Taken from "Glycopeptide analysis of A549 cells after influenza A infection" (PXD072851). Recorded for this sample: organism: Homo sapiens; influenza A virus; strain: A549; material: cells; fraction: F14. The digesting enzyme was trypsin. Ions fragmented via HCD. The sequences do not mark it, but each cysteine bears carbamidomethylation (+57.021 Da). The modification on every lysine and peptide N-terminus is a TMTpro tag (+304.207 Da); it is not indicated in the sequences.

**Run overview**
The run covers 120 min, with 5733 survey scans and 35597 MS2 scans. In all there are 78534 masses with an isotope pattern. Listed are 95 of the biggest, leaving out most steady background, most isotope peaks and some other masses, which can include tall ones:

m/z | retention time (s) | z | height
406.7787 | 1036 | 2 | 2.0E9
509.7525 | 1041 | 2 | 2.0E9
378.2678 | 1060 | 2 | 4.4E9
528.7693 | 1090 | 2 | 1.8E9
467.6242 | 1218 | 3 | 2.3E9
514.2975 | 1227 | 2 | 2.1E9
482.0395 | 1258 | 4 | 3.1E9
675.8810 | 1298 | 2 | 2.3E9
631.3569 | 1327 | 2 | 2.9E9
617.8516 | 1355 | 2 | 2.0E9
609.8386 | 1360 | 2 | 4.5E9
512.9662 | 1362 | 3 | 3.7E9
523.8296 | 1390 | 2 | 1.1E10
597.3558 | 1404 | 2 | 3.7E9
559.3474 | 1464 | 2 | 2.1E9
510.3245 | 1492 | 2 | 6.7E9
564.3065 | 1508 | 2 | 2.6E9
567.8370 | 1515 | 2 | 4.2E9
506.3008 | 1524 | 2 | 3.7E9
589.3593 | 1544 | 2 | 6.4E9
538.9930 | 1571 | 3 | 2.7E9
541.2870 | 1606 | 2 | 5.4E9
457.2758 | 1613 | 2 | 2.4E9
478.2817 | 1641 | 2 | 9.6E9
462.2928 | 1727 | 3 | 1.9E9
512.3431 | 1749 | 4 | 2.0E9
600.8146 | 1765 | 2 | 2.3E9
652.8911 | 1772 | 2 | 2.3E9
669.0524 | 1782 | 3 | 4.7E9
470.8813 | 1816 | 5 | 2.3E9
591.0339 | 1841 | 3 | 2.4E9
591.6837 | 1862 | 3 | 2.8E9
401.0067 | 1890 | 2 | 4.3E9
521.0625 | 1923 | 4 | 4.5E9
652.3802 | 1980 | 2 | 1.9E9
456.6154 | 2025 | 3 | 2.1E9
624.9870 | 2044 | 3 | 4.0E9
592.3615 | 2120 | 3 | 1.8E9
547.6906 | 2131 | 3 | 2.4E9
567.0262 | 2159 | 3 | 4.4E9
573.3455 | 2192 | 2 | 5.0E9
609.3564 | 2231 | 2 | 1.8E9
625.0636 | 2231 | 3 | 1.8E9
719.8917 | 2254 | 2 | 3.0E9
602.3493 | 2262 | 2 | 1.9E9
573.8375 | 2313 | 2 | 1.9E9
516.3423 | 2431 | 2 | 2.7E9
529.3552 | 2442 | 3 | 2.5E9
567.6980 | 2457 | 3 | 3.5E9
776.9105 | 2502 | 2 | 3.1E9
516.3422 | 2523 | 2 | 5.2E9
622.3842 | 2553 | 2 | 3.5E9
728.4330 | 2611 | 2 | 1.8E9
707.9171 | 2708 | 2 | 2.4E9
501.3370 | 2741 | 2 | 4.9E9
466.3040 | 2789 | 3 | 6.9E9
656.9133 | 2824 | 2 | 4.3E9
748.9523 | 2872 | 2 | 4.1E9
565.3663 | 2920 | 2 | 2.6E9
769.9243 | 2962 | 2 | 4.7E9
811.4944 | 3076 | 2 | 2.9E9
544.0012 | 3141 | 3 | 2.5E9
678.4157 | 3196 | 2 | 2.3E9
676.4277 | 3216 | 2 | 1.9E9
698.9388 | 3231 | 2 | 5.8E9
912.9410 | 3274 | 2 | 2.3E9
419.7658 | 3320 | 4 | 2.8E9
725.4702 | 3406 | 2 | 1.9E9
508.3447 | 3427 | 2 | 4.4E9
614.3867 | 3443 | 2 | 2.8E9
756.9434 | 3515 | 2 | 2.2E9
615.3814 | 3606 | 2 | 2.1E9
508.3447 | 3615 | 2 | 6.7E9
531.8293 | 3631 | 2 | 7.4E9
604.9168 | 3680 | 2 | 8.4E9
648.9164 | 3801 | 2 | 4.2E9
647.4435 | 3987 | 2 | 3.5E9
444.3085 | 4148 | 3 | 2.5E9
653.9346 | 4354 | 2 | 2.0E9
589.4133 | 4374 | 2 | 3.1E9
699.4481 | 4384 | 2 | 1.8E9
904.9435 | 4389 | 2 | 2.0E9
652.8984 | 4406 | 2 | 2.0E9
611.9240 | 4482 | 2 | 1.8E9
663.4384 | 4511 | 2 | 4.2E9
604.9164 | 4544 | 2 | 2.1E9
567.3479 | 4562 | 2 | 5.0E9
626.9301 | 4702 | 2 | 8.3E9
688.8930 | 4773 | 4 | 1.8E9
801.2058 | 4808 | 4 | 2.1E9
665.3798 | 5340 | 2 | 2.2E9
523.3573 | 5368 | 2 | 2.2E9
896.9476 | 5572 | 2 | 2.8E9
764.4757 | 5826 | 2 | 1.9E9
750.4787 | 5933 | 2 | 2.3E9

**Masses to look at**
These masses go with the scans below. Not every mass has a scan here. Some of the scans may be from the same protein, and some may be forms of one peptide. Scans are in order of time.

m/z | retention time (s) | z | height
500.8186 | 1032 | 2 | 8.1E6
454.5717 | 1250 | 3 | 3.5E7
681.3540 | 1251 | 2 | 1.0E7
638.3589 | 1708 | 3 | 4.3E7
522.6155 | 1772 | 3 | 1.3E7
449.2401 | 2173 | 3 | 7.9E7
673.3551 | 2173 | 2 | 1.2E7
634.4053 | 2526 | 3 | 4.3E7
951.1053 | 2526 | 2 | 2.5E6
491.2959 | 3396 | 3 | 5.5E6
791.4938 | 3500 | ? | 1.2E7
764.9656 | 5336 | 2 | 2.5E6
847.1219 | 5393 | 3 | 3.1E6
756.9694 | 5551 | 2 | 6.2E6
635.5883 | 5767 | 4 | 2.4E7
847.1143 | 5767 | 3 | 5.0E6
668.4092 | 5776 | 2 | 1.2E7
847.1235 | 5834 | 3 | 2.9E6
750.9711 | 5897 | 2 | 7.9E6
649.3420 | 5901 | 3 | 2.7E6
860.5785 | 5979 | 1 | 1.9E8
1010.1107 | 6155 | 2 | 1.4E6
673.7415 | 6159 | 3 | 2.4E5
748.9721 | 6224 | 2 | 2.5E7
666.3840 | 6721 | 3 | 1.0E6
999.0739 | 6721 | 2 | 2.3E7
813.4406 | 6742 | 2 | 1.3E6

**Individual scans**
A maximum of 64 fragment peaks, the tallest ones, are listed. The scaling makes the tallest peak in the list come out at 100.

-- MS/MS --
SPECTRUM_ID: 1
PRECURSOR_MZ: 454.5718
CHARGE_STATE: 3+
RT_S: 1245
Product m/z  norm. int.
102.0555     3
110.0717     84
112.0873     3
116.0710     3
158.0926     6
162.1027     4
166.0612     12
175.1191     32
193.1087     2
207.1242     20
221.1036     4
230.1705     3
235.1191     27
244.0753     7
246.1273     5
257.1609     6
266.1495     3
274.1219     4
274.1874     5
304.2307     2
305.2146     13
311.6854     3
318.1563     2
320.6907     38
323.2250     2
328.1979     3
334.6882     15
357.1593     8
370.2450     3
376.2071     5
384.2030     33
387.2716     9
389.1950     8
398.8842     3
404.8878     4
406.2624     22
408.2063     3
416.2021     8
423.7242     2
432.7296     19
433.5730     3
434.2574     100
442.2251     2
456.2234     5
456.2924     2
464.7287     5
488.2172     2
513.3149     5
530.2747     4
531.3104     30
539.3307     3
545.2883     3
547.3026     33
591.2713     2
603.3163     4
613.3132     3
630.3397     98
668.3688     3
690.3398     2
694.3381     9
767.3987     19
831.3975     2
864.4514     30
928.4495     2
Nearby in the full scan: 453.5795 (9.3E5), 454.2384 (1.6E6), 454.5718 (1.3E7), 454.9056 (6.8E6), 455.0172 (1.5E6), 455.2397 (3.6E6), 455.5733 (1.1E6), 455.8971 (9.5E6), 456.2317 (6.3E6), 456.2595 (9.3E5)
Fragment ions: y1 (175.12) | y2 (274.19) | y3 (387.27) | y4 (547.30) | y5 (694.34) | y6 (831.40) | y6++ (416.20) | y7 (928.45) | y7++ (464.73) | b1 (434.26) | b2 (531.31) | b3 (668.37) | b3++ (334.69) | b4++ (408.21) | b5++ (488.22) | y1-NH3 (158.09) | y2-NH3 (257.16) | y3-NH3 (370.25) | y4-NH3 (530.27) | y5-CH4SO (630.34) | y6-CH4SO (767.40) | y6-CH4SO++ (384.20) | y7-CH4SO (864.45) | y7-CH4SO++ (432.73) | a1 (406.26) | int. PH-CO (207.12) | int. PH (235.12) | int. CL-CO (246.13) | int. CL (274.12) | Imm-E (102.06) | Imm-H (110.07) | Imm-R-NH3 (112.09) | whole tag (305.21)
Top candidate: EPHM[Oxidation]CLVR - 99%

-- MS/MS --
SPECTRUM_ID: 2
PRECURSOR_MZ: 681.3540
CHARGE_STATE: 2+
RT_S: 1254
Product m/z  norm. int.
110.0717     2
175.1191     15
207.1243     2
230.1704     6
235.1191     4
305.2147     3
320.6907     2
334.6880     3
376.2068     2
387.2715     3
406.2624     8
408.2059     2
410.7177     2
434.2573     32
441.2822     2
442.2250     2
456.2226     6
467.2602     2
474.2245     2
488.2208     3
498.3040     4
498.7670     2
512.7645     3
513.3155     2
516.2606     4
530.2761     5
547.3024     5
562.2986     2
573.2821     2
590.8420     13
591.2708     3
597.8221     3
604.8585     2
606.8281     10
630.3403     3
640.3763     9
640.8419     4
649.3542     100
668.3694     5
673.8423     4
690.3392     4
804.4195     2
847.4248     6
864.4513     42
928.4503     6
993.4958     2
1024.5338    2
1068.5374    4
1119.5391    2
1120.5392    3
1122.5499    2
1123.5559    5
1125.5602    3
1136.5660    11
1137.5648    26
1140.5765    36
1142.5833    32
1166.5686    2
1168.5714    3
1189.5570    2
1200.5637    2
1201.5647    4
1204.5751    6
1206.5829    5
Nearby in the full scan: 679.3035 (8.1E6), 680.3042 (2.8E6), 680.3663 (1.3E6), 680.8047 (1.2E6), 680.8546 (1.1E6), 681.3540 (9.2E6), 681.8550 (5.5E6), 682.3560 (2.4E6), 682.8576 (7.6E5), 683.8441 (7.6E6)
Same neutral mass as scan 1, at another charge and at about the same time. The peaks in common include that scan's b1, b3, b4++, b5++, y1, y3, y4 and y7.
Fragment ions: y1 (175.12) | y3 (387.27) | y4 (547.30) | y7 (928.45) | b1 (434.26) | b3 (668.37) | b4++ (408.21) | b5++ (488.22) | y4-NH3 (530.28) | y5-CH4SO (630.34) | y7-CH4SO (864.45) | a1 (406.26) | a3 (640.38) | precursor-CH4SO++ (649.35) | Imm-H (110.07) | whole tag (305.21)
Top candidate: EPHM[Oxidation]CLVR - 98%

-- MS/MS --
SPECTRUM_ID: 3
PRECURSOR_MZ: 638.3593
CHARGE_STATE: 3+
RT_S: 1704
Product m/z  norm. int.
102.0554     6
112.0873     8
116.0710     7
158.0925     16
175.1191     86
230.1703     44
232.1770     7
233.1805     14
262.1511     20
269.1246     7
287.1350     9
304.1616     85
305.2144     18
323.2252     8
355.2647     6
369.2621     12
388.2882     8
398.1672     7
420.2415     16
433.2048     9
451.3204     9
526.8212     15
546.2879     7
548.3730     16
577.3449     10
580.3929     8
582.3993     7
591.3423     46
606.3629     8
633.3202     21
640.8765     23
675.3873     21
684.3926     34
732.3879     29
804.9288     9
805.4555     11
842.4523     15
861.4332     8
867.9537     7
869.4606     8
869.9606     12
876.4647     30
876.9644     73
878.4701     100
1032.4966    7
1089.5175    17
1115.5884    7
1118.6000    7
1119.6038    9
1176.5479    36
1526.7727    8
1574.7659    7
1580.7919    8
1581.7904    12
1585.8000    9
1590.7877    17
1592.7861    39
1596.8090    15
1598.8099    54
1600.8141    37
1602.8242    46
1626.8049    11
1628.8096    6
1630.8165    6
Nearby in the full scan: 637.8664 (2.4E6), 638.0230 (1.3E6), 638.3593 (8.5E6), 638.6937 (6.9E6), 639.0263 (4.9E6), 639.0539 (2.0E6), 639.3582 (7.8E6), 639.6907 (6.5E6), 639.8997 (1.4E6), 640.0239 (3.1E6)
Fragment ions: y1 (175.12) | y2 (304.16) | y3 (433.20) | y4 (546.29) | y5 (633.32) | y6 (732.39) | y7 (861.43) | y9 (1032.50) | y10 (1089.52) | y11 (1176.55) | b1++ (369.26) | b5++ (526.82) | b6++ (591.34) | b7++ (640.88) | b8++ (684.39) | b10++ (805.46) | y1-NH3 (158.09) | y2-NH3 (287.14) | b8-H2O++ (675.39) | Imm-E (102.06) | Imm-R-NH3 (112.09) | whole tag (305.21)
Top candidate: KSGGNEVSIEER - 99%

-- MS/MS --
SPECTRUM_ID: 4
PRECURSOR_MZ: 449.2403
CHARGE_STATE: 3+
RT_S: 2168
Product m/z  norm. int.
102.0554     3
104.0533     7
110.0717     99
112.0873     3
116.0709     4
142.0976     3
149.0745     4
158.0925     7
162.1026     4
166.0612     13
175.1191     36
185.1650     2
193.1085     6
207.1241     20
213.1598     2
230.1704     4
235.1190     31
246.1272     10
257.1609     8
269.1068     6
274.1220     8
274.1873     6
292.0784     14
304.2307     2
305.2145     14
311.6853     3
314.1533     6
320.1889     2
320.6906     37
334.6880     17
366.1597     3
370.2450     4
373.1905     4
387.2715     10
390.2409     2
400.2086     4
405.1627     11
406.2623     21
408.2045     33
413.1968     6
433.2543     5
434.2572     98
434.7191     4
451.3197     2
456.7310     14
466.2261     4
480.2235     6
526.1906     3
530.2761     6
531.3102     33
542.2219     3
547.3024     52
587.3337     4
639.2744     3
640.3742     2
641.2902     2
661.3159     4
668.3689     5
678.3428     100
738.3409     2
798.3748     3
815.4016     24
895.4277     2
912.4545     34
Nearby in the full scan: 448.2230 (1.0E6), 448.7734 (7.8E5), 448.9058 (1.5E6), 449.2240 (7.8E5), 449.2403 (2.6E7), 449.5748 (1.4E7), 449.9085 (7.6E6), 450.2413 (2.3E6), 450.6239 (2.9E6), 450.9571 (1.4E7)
Relative to scan 2, this peptide measures about 15.99 Da lighter. The peaks in common include that scan's b1, b3, y1, y3 and y4. Shifted by that mass, divided by the ion's charge: that scan's b4++ to 400.21, b5++ to 480.22, y7 to 912.45.
Fragment ions: y1 (175.12) | y2 (274.19) | y3 (387.27) | y4 (547.30) | y5 (678.34) | y6 (815.40) | y6++ (408.20) | y7 (912.45) | y7++ (456.73) | b1 (434.26) | b2 (531.31) | b3 (668.37) | b3++ (334.69) | b4++ (400.21) | b5++ (480.22) | y1-NH3 (158.09) | y2-NH3 (257.16) | y3-NH3 (370.25) | y4-NH3 (530.28) | y5-NH3 (661.32) | y6-NH3 (798.37) | y7-NH3 (895.43) | a1 (406.26) | a3 (640.37) | int. LV-CO (185.17) | int. PH-CO (207.12) | int. LV (213.16) | int. PH (235.12) | int. CL-CO (246.13) | int. HM (269.11) | int. CL (274.12) | int. MC (292.08) | int. PHM (366.16) | int. CLV (373.19) | int. MCL (405.16) | int. PHMC (526.19) | int. HMCL (542.22) | int. PHMCL (639.27) | int. PHMCLV (738.34) | Imm-E (102.06) | Imm-M (104.05) | Imm-H (110.07) | Imm-R-NH3 (112.09) | whole tag (305.21)
Top candidate: EPHMCLVR - 99%

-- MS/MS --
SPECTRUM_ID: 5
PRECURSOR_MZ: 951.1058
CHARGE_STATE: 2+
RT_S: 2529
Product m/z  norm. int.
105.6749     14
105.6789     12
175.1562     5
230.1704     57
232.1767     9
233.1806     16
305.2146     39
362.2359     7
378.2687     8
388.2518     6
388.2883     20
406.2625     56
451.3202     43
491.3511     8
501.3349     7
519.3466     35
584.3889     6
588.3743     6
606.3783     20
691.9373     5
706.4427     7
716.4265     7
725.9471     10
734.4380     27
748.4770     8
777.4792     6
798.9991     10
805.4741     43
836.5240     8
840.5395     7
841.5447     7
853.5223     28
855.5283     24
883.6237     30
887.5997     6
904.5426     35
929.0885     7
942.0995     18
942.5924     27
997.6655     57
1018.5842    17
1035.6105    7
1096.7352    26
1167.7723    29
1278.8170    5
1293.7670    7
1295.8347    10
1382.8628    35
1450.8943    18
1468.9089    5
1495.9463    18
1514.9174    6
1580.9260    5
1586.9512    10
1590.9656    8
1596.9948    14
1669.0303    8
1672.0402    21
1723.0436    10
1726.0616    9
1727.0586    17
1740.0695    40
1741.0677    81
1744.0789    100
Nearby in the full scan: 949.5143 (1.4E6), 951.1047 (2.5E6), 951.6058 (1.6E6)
Fragment ions: y1 (451.32) | y2 (883.62) | y3 (997.67) | y4 (1096.74) | y5 (1167.77) | y5++ (584.39) | y6 (1295.83) | y7 (1382.86) | y7++ (691.94) | y8 (1495.95) | y8++ (748.48) | b1 (406.26) | b2 (519.35) | b3 (606.38) | b4 (734.44) | b5 (805.47) | b6 (904.54) | b7 (1018.58) | b8 (1450.89) | b8++ (725.95) | b2-H2O (501.33) | b3-H2O (588.37) | b4-H2O (716.43) | a1 (378.27) | a2 (491.35) | a4 (706.44) | a5 (777.48) | precursor-H2O++ (942.10) | precursor-NH3++ (942.59) | whole tag (305.21)
Top candidate: TISQAVNKK - 99%

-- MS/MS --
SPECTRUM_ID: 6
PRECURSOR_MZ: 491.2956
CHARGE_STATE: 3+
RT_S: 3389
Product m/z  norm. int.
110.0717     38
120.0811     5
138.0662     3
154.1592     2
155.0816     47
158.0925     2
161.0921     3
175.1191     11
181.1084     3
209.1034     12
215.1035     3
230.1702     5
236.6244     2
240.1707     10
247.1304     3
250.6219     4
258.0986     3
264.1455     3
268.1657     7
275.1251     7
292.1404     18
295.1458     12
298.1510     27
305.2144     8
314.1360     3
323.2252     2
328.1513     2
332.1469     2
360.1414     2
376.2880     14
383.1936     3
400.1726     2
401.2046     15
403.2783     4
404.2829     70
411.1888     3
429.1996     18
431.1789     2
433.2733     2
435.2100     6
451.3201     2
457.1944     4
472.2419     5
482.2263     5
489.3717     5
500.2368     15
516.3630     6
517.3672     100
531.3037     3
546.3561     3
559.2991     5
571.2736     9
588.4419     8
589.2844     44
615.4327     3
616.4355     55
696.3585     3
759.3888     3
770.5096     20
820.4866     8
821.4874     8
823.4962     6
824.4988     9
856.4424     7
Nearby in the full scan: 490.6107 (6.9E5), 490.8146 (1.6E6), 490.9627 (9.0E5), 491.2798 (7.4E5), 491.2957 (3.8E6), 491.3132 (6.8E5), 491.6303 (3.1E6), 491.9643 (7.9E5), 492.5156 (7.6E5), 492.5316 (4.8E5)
Fragment ions: y2 (161.09) | y3 (298.15) | y4 (435.21) | y6 (589.28) | y6++ (295.15) | y8 (759.39) | y9 (856.44) | b1 (404.28) | b2 (517.37) | b3 (616.44) | b5 (770.51) | a1 (376.29) | a2 (489.37) | a3 (588.44) | int. PG (155.08) | int. HA-CO (181.11) | int. HA (209.10) | int. HH-CO (247.13) | int. PGI (268.17) | int. HH (275.13) | int. PGH (292.14) | int. GHH (332.15) | int. PGHH (429.20) | int. PGHHA (500.24) | int. PGIPGH (559.30) | Imm-H (110.07) | whole tag (305.21)
Top candidate: VLVPGIPGHHAA - 99%

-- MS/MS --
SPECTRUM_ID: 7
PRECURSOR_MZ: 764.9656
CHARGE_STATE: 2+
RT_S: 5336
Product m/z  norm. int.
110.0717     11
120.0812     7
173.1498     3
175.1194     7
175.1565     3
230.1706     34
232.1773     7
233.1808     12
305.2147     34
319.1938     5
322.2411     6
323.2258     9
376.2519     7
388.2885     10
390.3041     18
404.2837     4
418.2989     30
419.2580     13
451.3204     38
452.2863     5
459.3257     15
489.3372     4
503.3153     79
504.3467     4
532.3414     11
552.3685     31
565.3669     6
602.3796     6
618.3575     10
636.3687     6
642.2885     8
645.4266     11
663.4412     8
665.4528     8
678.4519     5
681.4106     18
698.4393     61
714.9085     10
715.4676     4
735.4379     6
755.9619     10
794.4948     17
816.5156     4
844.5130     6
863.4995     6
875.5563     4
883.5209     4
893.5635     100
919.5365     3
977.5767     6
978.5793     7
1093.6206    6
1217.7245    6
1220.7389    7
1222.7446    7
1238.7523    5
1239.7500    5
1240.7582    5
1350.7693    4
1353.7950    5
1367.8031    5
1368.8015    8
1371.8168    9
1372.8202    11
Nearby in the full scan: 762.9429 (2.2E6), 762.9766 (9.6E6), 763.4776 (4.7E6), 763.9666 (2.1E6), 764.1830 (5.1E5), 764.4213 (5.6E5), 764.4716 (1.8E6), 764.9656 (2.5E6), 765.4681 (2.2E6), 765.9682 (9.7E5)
Fragment ions: y1 (451.32) | y2 (552.37) | y3 (681.41) | y4 (794.49) | y5 (893.56) | b1 (418.30) | b2 (636.37) | b3 (735.44) | y5-H2O (875.56) | y6-H2O (1093.62) | b2-H2O (618.36) | a1 (390.30) | precursor-H2O++ (755.96) | whole tag (305.21)
Top candidate: LW[Dioxidation]VLETK - 90%

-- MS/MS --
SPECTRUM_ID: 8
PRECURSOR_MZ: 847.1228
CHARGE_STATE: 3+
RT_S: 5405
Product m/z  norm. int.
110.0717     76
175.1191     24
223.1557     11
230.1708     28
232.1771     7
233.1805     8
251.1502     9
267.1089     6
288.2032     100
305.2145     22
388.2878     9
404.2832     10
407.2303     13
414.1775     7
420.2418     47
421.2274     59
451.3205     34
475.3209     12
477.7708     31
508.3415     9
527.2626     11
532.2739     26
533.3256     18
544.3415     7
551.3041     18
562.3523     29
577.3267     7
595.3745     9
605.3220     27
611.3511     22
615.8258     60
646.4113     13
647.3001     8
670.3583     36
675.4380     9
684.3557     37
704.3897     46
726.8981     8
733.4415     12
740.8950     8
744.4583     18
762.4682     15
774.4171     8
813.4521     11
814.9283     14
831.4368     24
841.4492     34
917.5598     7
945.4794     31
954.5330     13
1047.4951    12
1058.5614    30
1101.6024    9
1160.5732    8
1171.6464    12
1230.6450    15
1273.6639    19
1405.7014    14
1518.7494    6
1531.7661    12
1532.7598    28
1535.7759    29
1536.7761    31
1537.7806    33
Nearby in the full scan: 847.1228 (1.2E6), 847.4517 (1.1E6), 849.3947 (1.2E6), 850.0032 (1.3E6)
Fragment ions: y1 (451.32) | y2 (611.35) | y3 (774.42) | y4 (831.44) | y5 (945.48) | y6 (1058.56) | y7 (1171.65) | b1 (420.24) | b3 (605.32) | b4 (704.39) | b5 (841.45) | b5++ (421.23) | b6 (954.53) | b6++ (477.77) | b7 (1101.60) | b7++ (551.30) | b8 (1230.65) | b8++ (615.83) | b9++ (684.36) | b10++ (740.90) | a3 (577.33) | a5 (813.45) | int. HL-CO (223.16) | int. HL (251.15) | int. EH (267.11) | int. FEH (414.18) | int. HLFE (527.26) | Imm-H (110.07) | whole tag (305.21)
Top candidate: DGQVHLFEHILNGYCK isolated at M+1 - 99%

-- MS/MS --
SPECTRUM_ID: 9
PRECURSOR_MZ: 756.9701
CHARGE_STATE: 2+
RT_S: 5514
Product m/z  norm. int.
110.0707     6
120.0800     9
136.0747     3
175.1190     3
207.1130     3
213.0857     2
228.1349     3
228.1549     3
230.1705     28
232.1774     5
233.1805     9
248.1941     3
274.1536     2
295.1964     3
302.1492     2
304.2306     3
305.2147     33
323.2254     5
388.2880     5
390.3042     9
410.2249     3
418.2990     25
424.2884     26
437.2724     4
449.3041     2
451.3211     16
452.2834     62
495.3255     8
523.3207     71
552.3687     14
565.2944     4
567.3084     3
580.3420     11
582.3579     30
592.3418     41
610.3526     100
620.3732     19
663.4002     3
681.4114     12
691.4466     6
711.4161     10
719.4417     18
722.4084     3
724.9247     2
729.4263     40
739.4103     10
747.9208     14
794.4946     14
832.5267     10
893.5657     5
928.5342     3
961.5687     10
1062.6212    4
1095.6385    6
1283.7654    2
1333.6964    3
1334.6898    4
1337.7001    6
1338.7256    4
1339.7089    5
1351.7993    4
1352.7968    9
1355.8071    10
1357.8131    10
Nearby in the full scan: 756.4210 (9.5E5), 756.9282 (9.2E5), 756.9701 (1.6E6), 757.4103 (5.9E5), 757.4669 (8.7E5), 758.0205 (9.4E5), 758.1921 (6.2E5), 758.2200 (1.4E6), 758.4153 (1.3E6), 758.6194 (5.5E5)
Compared with scan 7, the neutral mass is about 15.99 Da lighter. Recurring here: scan 7's b1, y1, y2, y3, y4 and y5. Shifted by that mass: scan 7's b2 to 620.37, b3 to 719.44.
Fragment ions: y1 (451.32) | y2 (552.37) | y3 (681.41) | y4 (794.49) | y5 (893.57) | y6 (1095.64) | b1 (418.30) | b2 (620.37) | b3 (719.44) | b4 (832.53) | b5 (961.57) | b6 (1062.62) | y3-H2O (663.40) | a1 (390.30) | a3 (691.45) | whole tag (305.21)
Top candidate: LW[Oxidation]VLETK - 90%

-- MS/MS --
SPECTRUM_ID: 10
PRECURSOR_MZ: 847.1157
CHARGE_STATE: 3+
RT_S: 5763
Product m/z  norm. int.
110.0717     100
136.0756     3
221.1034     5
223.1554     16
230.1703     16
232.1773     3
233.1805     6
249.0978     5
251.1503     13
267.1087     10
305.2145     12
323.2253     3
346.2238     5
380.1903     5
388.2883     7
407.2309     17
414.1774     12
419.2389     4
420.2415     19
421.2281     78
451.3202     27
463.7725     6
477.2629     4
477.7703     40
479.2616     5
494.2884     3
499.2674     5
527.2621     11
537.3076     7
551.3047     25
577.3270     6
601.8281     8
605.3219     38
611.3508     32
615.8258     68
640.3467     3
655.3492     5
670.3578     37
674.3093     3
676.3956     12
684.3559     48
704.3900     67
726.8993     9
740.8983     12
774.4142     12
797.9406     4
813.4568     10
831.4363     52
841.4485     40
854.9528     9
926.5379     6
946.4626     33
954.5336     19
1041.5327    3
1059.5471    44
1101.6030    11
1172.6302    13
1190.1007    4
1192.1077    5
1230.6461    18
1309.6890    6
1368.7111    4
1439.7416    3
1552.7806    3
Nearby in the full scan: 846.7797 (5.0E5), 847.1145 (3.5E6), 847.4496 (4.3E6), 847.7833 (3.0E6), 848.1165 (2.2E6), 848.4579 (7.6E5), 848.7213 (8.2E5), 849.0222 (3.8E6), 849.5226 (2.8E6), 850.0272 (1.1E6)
Fragment ions: y1 (451.32) | y2 (611.35) | y3 (774.41) | y4 (831.44) | y5 (946.46) | y6 (1059.55) | y7 (1172.63) | y8 (1309.69) | y8++ (655.35) | b1 (420.24) | b2 (477.26) | b3 (605.32) | b4 (704.39) | b5 (841.45) | b5++ (421.23) | b6 (954.53) | b6++ (477.77) | b7 (1101.60) | b7++ (551.30) | b8 (1230.65) | b8++ (615.83) | b9++ (684.36) | b10++ (740.90) | b12++ (854.95) | a3 (577.33) | a4 (676.40) | a5 (813.46) | a6 (926.54) | int. HL-CO (223.16) | int. EH-H2O (249.10) | int. HL (251.15) | int. EH (267.11) | int. EHI (380.19) | int. FEH (414.18) | int. HILN[Deamidated] (479.26) | int. HLFE (527.26) | Imm-H (110.07) | Imm-Y (136.08) | whole tag (305.21)
Top candidate: DGQVHLFEHILN[Deamidated]GYCK - 99%

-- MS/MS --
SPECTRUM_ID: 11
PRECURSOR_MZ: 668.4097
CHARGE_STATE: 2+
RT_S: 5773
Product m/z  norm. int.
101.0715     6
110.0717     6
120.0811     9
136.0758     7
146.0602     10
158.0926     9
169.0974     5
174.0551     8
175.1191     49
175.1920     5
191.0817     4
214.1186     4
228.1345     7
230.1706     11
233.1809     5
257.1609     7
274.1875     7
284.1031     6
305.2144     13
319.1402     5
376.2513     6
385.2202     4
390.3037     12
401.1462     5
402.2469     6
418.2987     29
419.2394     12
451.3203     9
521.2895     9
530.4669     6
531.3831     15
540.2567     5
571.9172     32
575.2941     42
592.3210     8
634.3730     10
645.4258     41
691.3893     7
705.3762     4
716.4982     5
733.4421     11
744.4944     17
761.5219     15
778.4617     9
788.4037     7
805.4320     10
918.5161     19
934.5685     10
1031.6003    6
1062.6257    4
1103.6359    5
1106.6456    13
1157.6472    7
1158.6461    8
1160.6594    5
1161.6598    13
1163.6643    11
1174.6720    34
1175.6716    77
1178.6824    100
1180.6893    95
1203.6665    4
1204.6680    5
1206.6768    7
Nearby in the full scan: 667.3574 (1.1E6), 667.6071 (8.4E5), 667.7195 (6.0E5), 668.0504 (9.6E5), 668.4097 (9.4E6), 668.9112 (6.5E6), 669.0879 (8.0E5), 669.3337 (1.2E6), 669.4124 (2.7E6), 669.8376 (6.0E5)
Fragment ions: y1 (175.12) | y2 (274.19) | y3 (402.25) | y4 (592.32) | y5 (691.39) | y6 (805.43) | y7 (918.52) | b1 (418.30) | b2 (531.38) | b3 (645.43) | b4 (744.49) | b5 (934.57) | b6 (1062.63) | y1-NH3 (158.09) | y2-NH3 (257.16) | y3-NH3 (385.22) | y4-NH3 (575.29) | y6-NH3 (788.40) | a1 (390.30) | a4 (716.50) | Imm-Q (101.07) | whole tag (305.21)
Top candidate: LLNVW[Trp->Kynurenin]QVR - 90%

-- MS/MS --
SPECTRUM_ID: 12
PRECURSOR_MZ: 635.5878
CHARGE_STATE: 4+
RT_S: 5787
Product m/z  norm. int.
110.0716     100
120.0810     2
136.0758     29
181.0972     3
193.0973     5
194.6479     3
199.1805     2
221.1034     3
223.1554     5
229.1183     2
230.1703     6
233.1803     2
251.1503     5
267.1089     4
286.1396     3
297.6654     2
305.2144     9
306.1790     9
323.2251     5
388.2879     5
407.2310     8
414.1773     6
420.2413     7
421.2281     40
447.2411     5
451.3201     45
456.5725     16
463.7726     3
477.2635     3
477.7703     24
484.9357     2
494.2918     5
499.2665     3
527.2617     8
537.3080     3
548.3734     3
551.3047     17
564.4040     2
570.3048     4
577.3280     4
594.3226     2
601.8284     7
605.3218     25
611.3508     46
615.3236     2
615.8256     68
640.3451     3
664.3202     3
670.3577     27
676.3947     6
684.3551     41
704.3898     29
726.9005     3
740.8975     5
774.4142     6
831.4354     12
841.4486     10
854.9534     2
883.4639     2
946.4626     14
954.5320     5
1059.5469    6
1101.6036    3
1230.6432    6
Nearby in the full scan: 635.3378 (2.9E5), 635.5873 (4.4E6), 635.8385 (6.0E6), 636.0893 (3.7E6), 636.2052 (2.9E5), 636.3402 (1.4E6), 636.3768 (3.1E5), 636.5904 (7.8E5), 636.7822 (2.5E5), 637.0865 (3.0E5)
Same neutral mass as scan 10, in a different charge state and at about the same time. Recurring here: that scan's b10++, b12++, y1, y2, y3, y4, y5 and y6.
Fragment ions: y1 (451.32) | y2 (611.35) | y2++ (306.18) | y3 (774.41) | y4 (831.44) | y5 (946.46) | y6 (1059.55) | b1 (420.24) | b2 (477.26) | b3 (605.32) | b4 (704.39) | b5 (841.45) | b5++ (421.23) | b6 (954.53) | b6++ (477.77) | b7 (1101.60) | b7++ (551.30) | b8 (1230.64) | b8++ (615.83) | b9++ (684.36) | b9+++ (456.57) | b10++ (740.90) | b12++ (854.95) | b12+++ (570.30) | b13++ (883.46) | y2-NH3 (594.32) | y2-NH3++ (297.67) | a3 (577.33) | a4 (676.39) | int. HL-CO (223.16) | int. LN[Deamidated] (229.12) | int. HL (251.15) | int. EH (267.11) | int. LN[Deamidated]G (286.14) | int. FEH (414.18) | int. HLFE (527.26) | Imm-H (110.07) | Imm-F (120.08) | Imm-Y (136.08) | whole tag (305.21)
Top candidate: DGQVHLFEHILN[Deamidated]GYCK - 99%

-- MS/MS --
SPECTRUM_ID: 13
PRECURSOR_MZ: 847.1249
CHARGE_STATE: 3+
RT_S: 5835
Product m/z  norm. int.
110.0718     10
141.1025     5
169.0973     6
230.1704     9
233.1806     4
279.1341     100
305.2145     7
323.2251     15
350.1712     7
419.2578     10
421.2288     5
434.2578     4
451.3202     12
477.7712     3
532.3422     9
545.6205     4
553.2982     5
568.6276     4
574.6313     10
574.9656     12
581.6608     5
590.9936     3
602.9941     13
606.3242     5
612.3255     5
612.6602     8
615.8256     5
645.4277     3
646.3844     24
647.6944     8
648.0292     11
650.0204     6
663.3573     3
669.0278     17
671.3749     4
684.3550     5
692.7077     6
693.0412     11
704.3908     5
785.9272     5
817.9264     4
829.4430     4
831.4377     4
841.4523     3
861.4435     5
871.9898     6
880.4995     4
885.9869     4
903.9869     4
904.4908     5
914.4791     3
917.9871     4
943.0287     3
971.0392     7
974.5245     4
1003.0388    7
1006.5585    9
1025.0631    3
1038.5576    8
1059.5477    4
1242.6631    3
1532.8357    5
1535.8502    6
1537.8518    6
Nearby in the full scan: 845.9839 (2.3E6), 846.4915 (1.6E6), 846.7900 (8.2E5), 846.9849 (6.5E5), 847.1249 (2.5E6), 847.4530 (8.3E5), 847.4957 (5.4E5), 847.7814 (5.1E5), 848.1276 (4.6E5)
Fragment ions: y1 (451.32) | y4 (831.44) | y12++ (917.99) | b4 (704.39) | b5 (841.45) | b5++ (421.23) | b6++ (477.77) | b8++ (615.83) | b9++ (684.36) | Imm-H (110.07) | whole tag (305.21)
Top candidate: DGQVHLFEHILNGYCK isolated at M+1 - 60%; alternatively DGQVHLFEHILN[Deamidated]GYCK - 5%
The 1 Da shift has two readings: isotope or deamidation.

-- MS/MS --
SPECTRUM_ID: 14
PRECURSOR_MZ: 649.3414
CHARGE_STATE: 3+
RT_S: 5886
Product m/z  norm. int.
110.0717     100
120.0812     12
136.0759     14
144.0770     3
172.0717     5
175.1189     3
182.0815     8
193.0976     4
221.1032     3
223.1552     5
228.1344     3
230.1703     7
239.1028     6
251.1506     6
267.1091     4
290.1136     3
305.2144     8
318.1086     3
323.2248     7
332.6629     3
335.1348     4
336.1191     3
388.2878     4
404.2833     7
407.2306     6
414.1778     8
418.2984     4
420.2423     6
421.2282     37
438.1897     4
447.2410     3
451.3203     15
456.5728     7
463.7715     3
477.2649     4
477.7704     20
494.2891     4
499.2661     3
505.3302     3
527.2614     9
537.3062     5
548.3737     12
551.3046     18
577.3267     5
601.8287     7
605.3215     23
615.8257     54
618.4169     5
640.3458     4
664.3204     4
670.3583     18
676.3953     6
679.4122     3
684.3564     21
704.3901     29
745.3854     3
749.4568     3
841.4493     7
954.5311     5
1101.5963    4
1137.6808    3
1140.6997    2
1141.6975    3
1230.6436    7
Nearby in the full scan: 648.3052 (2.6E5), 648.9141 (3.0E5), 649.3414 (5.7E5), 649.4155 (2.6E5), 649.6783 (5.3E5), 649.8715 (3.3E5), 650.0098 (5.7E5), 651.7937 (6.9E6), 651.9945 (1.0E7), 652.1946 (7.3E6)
Against scan 12, this peptide measures about 593.32 Da lighter. The peaks in common include that scan's b5++, b6, b6++, b7, b7++, b8, b8++ and b9++.
Fragment ions: y1 (182.08) | y2 (239.10) | b1 (420.24) | b2 (477.26) | b3 (605.32) | b4 (704.39) | b5 (841.45) | b5++ (421.23) | b6 (954.53) | b6++ (477.77) | b7 (1101.60) | b7++ (551.30) | b8 (1230.64) | b8++ (615.83) | b9++ (684.36) | y3-H2O (335.13) | y3-NH3 (336.12) | a3 (577.33) | a4 (676.40) | int. NG-CO (144.08) | int. NG (172.07) | int. HL-CO (223.16) | int. QV (228.13) | int. HL (251.15) | int. EH (267.11) | int. FEH (414.18) | int. HLFE (527.26) | Imm-H (110.07) | Imm-F (120.08) | Imm-Y (136.08) | whole tag (305.21)
Top candidate: DGQVHLFEHILNGY - 99%

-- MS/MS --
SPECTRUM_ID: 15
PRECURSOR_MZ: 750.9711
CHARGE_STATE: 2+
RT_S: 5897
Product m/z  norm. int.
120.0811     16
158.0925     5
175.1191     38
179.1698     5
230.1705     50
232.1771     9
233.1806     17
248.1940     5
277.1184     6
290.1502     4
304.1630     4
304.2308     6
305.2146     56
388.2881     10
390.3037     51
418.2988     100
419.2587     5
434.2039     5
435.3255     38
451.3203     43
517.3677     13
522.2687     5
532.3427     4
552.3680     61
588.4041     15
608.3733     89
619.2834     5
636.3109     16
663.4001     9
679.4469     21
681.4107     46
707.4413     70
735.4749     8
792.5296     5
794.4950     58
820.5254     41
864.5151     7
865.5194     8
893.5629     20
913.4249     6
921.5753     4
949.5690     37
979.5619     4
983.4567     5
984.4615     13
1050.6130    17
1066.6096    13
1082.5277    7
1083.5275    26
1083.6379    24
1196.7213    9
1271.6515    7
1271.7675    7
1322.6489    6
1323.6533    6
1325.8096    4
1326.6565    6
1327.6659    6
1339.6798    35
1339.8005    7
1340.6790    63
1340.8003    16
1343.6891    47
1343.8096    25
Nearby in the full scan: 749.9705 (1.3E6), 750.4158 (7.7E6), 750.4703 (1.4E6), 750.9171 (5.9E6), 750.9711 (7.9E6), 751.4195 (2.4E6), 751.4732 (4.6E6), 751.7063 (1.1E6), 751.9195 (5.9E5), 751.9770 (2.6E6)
Compared with scan 9, the neutral mass is about 12.00 Da lighter. Recurring here: scan 9's b1, y1, y2, y3, y4 and y5. Shifted by that mass: scan 9's b2 to 608.37, b3 to 707.44, b4 to 820.53, b5 to 949.57, b6 to 1050.61.
Fragment ions: y1 (451.32) | y2 (552.37) | y3 (681.41) | y4 (794.50) | y5 (893.56) | y6 (1083.64) | b1 (418.30) | b2 (608.37) | b3 (707.44) | b4 (820.53) | b5 (949.57) | b6 (1050.61) | y3-H2O (663.40) | y6-NH3 (1066.61) | a1 (390.30) | a3 (679.45) | a4 (792.53) | a5 (921.58) | int. W[Trp->Kynurenin]V (290.15) | whole tag (305.21)
Top candidate: LW[Trp->Kynurenin]VLETK - 90%

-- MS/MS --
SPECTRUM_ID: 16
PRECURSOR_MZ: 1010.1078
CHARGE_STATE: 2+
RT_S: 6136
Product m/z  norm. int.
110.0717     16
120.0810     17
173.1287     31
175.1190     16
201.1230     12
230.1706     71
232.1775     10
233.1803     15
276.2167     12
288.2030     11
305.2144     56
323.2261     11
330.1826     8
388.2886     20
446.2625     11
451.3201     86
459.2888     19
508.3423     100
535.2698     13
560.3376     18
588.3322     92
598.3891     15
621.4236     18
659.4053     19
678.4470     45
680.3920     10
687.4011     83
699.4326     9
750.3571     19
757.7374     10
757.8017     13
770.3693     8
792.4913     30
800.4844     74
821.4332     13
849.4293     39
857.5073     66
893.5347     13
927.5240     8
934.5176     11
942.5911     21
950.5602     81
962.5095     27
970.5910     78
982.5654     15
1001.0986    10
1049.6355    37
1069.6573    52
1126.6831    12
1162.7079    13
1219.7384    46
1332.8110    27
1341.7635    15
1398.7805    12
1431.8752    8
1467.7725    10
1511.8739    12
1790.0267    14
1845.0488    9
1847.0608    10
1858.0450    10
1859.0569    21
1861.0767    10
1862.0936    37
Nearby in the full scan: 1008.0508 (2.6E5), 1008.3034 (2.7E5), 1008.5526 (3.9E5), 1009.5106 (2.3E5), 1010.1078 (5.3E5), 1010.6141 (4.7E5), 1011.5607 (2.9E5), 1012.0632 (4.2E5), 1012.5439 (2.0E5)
Fragment ions: y1 (451.32) | y2 (508.34) | y3 (621.42) | y4 (678.45) | y5 (792.49) | y6 (893.53) | y7 (950.56) | y8 (1049.64) | y9 (1162.71) | y10 (1219.74) | y11 (1332.81) | y12 (1431.88) | b2 (459.29) | b3 (588.33) | b4 (687.40) | b5 (800.48) | b6 (857.51) | b7 (970.59) | b8 (1069.66) | b9 (1126.68) | b11 (1341.76) | b12 (1398.78) | b13 (1511.87) | a3 (560.34) | a4 (659.41) | a7 (942.59) | precursor-H2O++ (1001.10) | whole tag (305.21)
Top candidate: PGEVLGLVGTNGIGK - 99%

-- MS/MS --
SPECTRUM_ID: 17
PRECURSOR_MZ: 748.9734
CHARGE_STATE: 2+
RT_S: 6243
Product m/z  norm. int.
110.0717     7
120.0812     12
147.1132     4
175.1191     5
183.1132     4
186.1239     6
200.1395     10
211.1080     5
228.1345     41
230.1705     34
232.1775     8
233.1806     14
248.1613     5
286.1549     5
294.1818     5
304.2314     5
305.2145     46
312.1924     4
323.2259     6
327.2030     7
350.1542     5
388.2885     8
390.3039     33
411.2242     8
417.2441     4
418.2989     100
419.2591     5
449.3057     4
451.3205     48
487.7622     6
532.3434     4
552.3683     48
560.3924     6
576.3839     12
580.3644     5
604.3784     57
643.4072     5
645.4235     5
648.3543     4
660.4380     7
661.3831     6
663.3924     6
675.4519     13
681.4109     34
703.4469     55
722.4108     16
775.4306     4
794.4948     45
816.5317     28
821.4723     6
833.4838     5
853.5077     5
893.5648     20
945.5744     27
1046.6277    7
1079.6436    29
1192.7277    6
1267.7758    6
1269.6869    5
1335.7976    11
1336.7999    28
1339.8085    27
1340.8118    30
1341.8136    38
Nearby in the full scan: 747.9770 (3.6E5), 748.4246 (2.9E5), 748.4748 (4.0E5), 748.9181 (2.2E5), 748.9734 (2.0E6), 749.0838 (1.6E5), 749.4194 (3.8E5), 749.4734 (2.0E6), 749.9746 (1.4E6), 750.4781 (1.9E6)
Against scan 15, this peptide measures about 4.00 Da lighter. Recurring here: that scan's b1, y1, y2, y3, y4 and y5. Moved by the same mass: scan 15's b2 to 604.38, b3 to 703.45, b4 to 816.53, b5 to 945.57, b6 to 1046.63.
Fragment ions: y1 (451.32) | y2 (552.37) | y3 (681.41) | y4 (794.49) | y5 (893.56) | y6 (1079.64) | b1 (418.30) | b2 (604.38) | b3 (703.45) | b4 (816.53) | b5 (945.57) | b6 (1046.63) | a1 (390.30) | a2 (576.38) | a3 (675.45) | int. WV (286.15) | whole tag (305.21)
Top candidate: LWVLETK - 99%

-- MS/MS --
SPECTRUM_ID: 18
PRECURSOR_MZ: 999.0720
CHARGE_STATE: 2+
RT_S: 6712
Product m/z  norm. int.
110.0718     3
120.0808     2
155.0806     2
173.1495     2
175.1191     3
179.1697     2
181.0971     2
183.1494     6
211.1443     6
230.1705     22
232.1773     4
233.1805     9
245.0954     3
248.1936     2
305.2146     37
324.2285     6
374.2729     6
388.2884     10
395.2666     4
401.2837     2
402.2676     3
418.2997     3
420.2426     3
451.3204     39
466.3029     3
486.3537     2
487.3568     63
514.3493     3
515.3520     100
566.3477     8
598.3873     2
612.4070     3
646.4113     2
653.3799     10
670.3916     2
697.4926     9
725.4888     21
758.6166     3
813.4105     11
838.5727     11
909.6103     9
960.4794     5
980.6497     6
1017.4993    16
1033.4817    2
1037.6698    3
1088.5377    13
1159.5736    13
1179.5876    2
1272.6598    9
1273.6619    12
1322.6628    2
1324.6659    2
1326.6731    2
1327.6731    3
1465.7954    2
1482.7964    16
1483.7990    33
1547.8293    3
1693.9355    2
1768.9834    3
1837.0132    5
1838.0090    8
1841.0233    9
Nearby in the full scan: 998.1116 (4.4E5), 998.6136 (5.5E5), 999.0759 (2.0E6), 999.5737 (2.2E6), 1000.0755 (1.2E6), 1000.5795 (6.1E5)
Fragment ions: y1 (451.32) | y2 (566.35) | y3 (653.38) | y4 (813.41) | y5 (960.48) | y6 (1017.50) | y7 (1088.54) | y8 (1159.57) | y9 (1272.66) | y11 (1482.80) | b1 (402.27) | b2 (515.35) | b3 (612.41) | b4 (725.49) | b5 (838.57) | b6 (909.61) | b7 (980.65) | b8 (1037.67) | a1 (374.27) | a2 (487.36) | a4 (697.49) | int. IP-CO (183.15) | int. IP (211.14) | int. IPI (324.23) | int. PILA (395.27) | int. PILAA (466.30) | Imm-F (120.08) | whole tag (305.21) | y9 M+1 (1273.66)
Top candidate: PIPILAAGFCSDK - 99%

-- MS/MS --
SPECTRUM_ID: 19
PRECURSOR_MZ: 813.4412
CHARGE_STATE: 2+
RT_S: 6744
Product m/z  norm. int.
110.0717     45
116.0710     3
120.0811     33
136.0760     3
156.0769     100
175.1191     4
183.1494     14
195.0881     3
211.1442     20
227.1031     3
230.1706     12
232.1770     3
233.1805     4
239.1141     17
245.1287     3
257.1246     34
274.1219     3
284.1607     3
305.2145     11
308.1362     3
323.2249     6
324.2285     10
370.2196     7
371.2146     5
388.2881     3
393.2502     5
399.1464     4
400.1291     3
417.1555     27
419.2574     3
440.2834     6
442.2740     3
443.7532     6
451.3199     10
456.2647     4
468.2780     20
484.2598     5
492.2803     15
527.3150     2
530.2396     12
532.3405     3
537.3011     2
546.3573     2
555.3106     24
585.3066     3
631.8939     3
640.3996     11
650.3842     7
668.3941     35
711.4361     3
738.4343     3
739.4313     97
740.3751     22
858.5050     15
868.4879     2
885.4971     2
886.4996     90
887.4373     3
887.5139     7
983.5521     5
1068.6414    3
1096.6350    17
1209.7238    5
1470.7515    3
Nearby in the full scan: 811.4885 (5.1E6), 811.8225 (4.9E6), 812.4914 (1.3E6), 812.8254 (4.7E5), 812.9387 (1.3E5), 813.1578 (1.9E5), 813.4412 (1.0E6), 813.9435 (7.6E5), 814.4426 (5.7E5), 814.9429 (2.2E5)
Fragment ions: y1 (156.08) | y2 (257.12) | y3 (417.16) | y4 (530.24) | y6 (740.38) | y7 (887.44) | b1 (468.28) | b2 (555.31) | b3 (668.39) | b4 (739.43) | b5 (886.50) | b6 (983.55) | b7 (1096.64) | b8 (1209.72) | y2-H2O (239.11) | y3-H2O (399.15) | b2-H2O (537.30) | b3-H2O (650.38) | b5-H2O (868.49) | a1 (440.28) | a2 (527.32) | a3 (640.40) | a4 (711.44) | a5 (858.51) | a7 (1068.64) | int. PL-CO (183.15) | int. PL (211.14) | int. FP (245.13) | int. LC (274.12) | int. PLL (324.23) | int. PLLC (484.26) | int. PLLCT (585.31) | Imm-H (110.07) | Imm-F (120.08) | Imm-Y (136.08) | whole tag (305.21)
Top candidate: YSIAFPLLCTH - 99%

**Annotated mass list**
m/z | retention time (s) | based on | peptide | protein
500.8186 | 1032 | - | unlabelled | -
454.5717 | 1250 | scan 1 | EPHM[Oxidation]CLVR | WDR43
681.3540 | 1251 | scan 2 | EPHM[Oxidation]CLVR | WDR43
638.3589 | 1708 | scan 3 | KSGGNEVSIEER | WDR43
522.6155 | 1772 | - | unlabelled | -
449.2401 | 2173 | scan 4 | EPHMCLVR | WDR43
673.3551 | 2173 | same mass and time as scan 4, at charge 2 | EPHMCLVR | WDR43
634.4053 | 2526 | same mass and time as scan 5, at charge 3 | TISQAVNKK | NCKAP1
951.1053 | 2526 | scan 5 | TISQAVNKK | NCKAP1
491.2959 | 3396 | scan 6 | VLVPGIPGHHAA | WDR43
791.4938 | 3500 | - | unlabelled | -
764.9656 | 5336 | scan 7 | LW[Dioxidation]VLETK | WDR43
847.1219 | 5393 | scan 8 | DGQVHLFEHILNGYCK isolated at M+1 | WDR43
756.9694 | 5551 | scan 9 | LW[Oxidation]VLETK | WDR43
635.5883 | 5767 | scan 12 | DGQVHLFEHILN[Deamidated]GYCK | WDR43
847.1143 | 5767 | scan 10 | DGQVHLFEHILN[Deamidated]GYCK | WDR43
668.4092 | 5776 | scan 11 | LLNVW[Trp->Kynurenin]QVR | WDR43
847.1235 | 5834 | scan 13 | DGQVHLFEHILNGYCK isolated at M+1 (uncertain) | WDR43, if the peptide is right
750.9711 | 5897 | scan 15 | LW[Trp->Kynurenin]VLETK | WDR43
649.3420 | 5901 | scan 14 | DGQVHLFEHILNGY | WDR43
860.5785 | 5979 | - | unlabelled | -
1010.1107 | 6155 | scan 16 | PGEVLGLVGTNGIGK | ABCE1
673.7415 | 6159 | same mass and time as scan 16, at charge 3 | PGEVLGLVGTNGIGK | ABCE1
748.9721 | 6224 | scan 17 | LWVLETK | WDR43
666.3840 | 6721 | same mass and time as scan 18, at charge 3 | PIPILAAGFCSDK | WDR43
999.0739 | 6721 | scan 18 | PIPILAAGFCSDK | WDR43
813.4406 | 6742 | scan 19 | YSIAFPLLCTH | NCKAP1

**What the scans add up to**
- Scans 1, 2, 3, 4, 6, 7, 8, 9, 10, 11, 12, 14, 15, 17 and 18: 8 peptides of WD repeat-containing protein 43 (WDR43, Q15061). These scans cover residues 192-198, 245-252, 293-308, 332-344, 368-375, 403-414 and 430-441 of its 677 residues. Scan 13 may belong here too.
- Scans 5 and 19: 2 peptides of Nck-associated protein 1 (NCKAP1, Q9Y2A7). These scans cover residues 565-575 and 636-644 of its 1128 residues.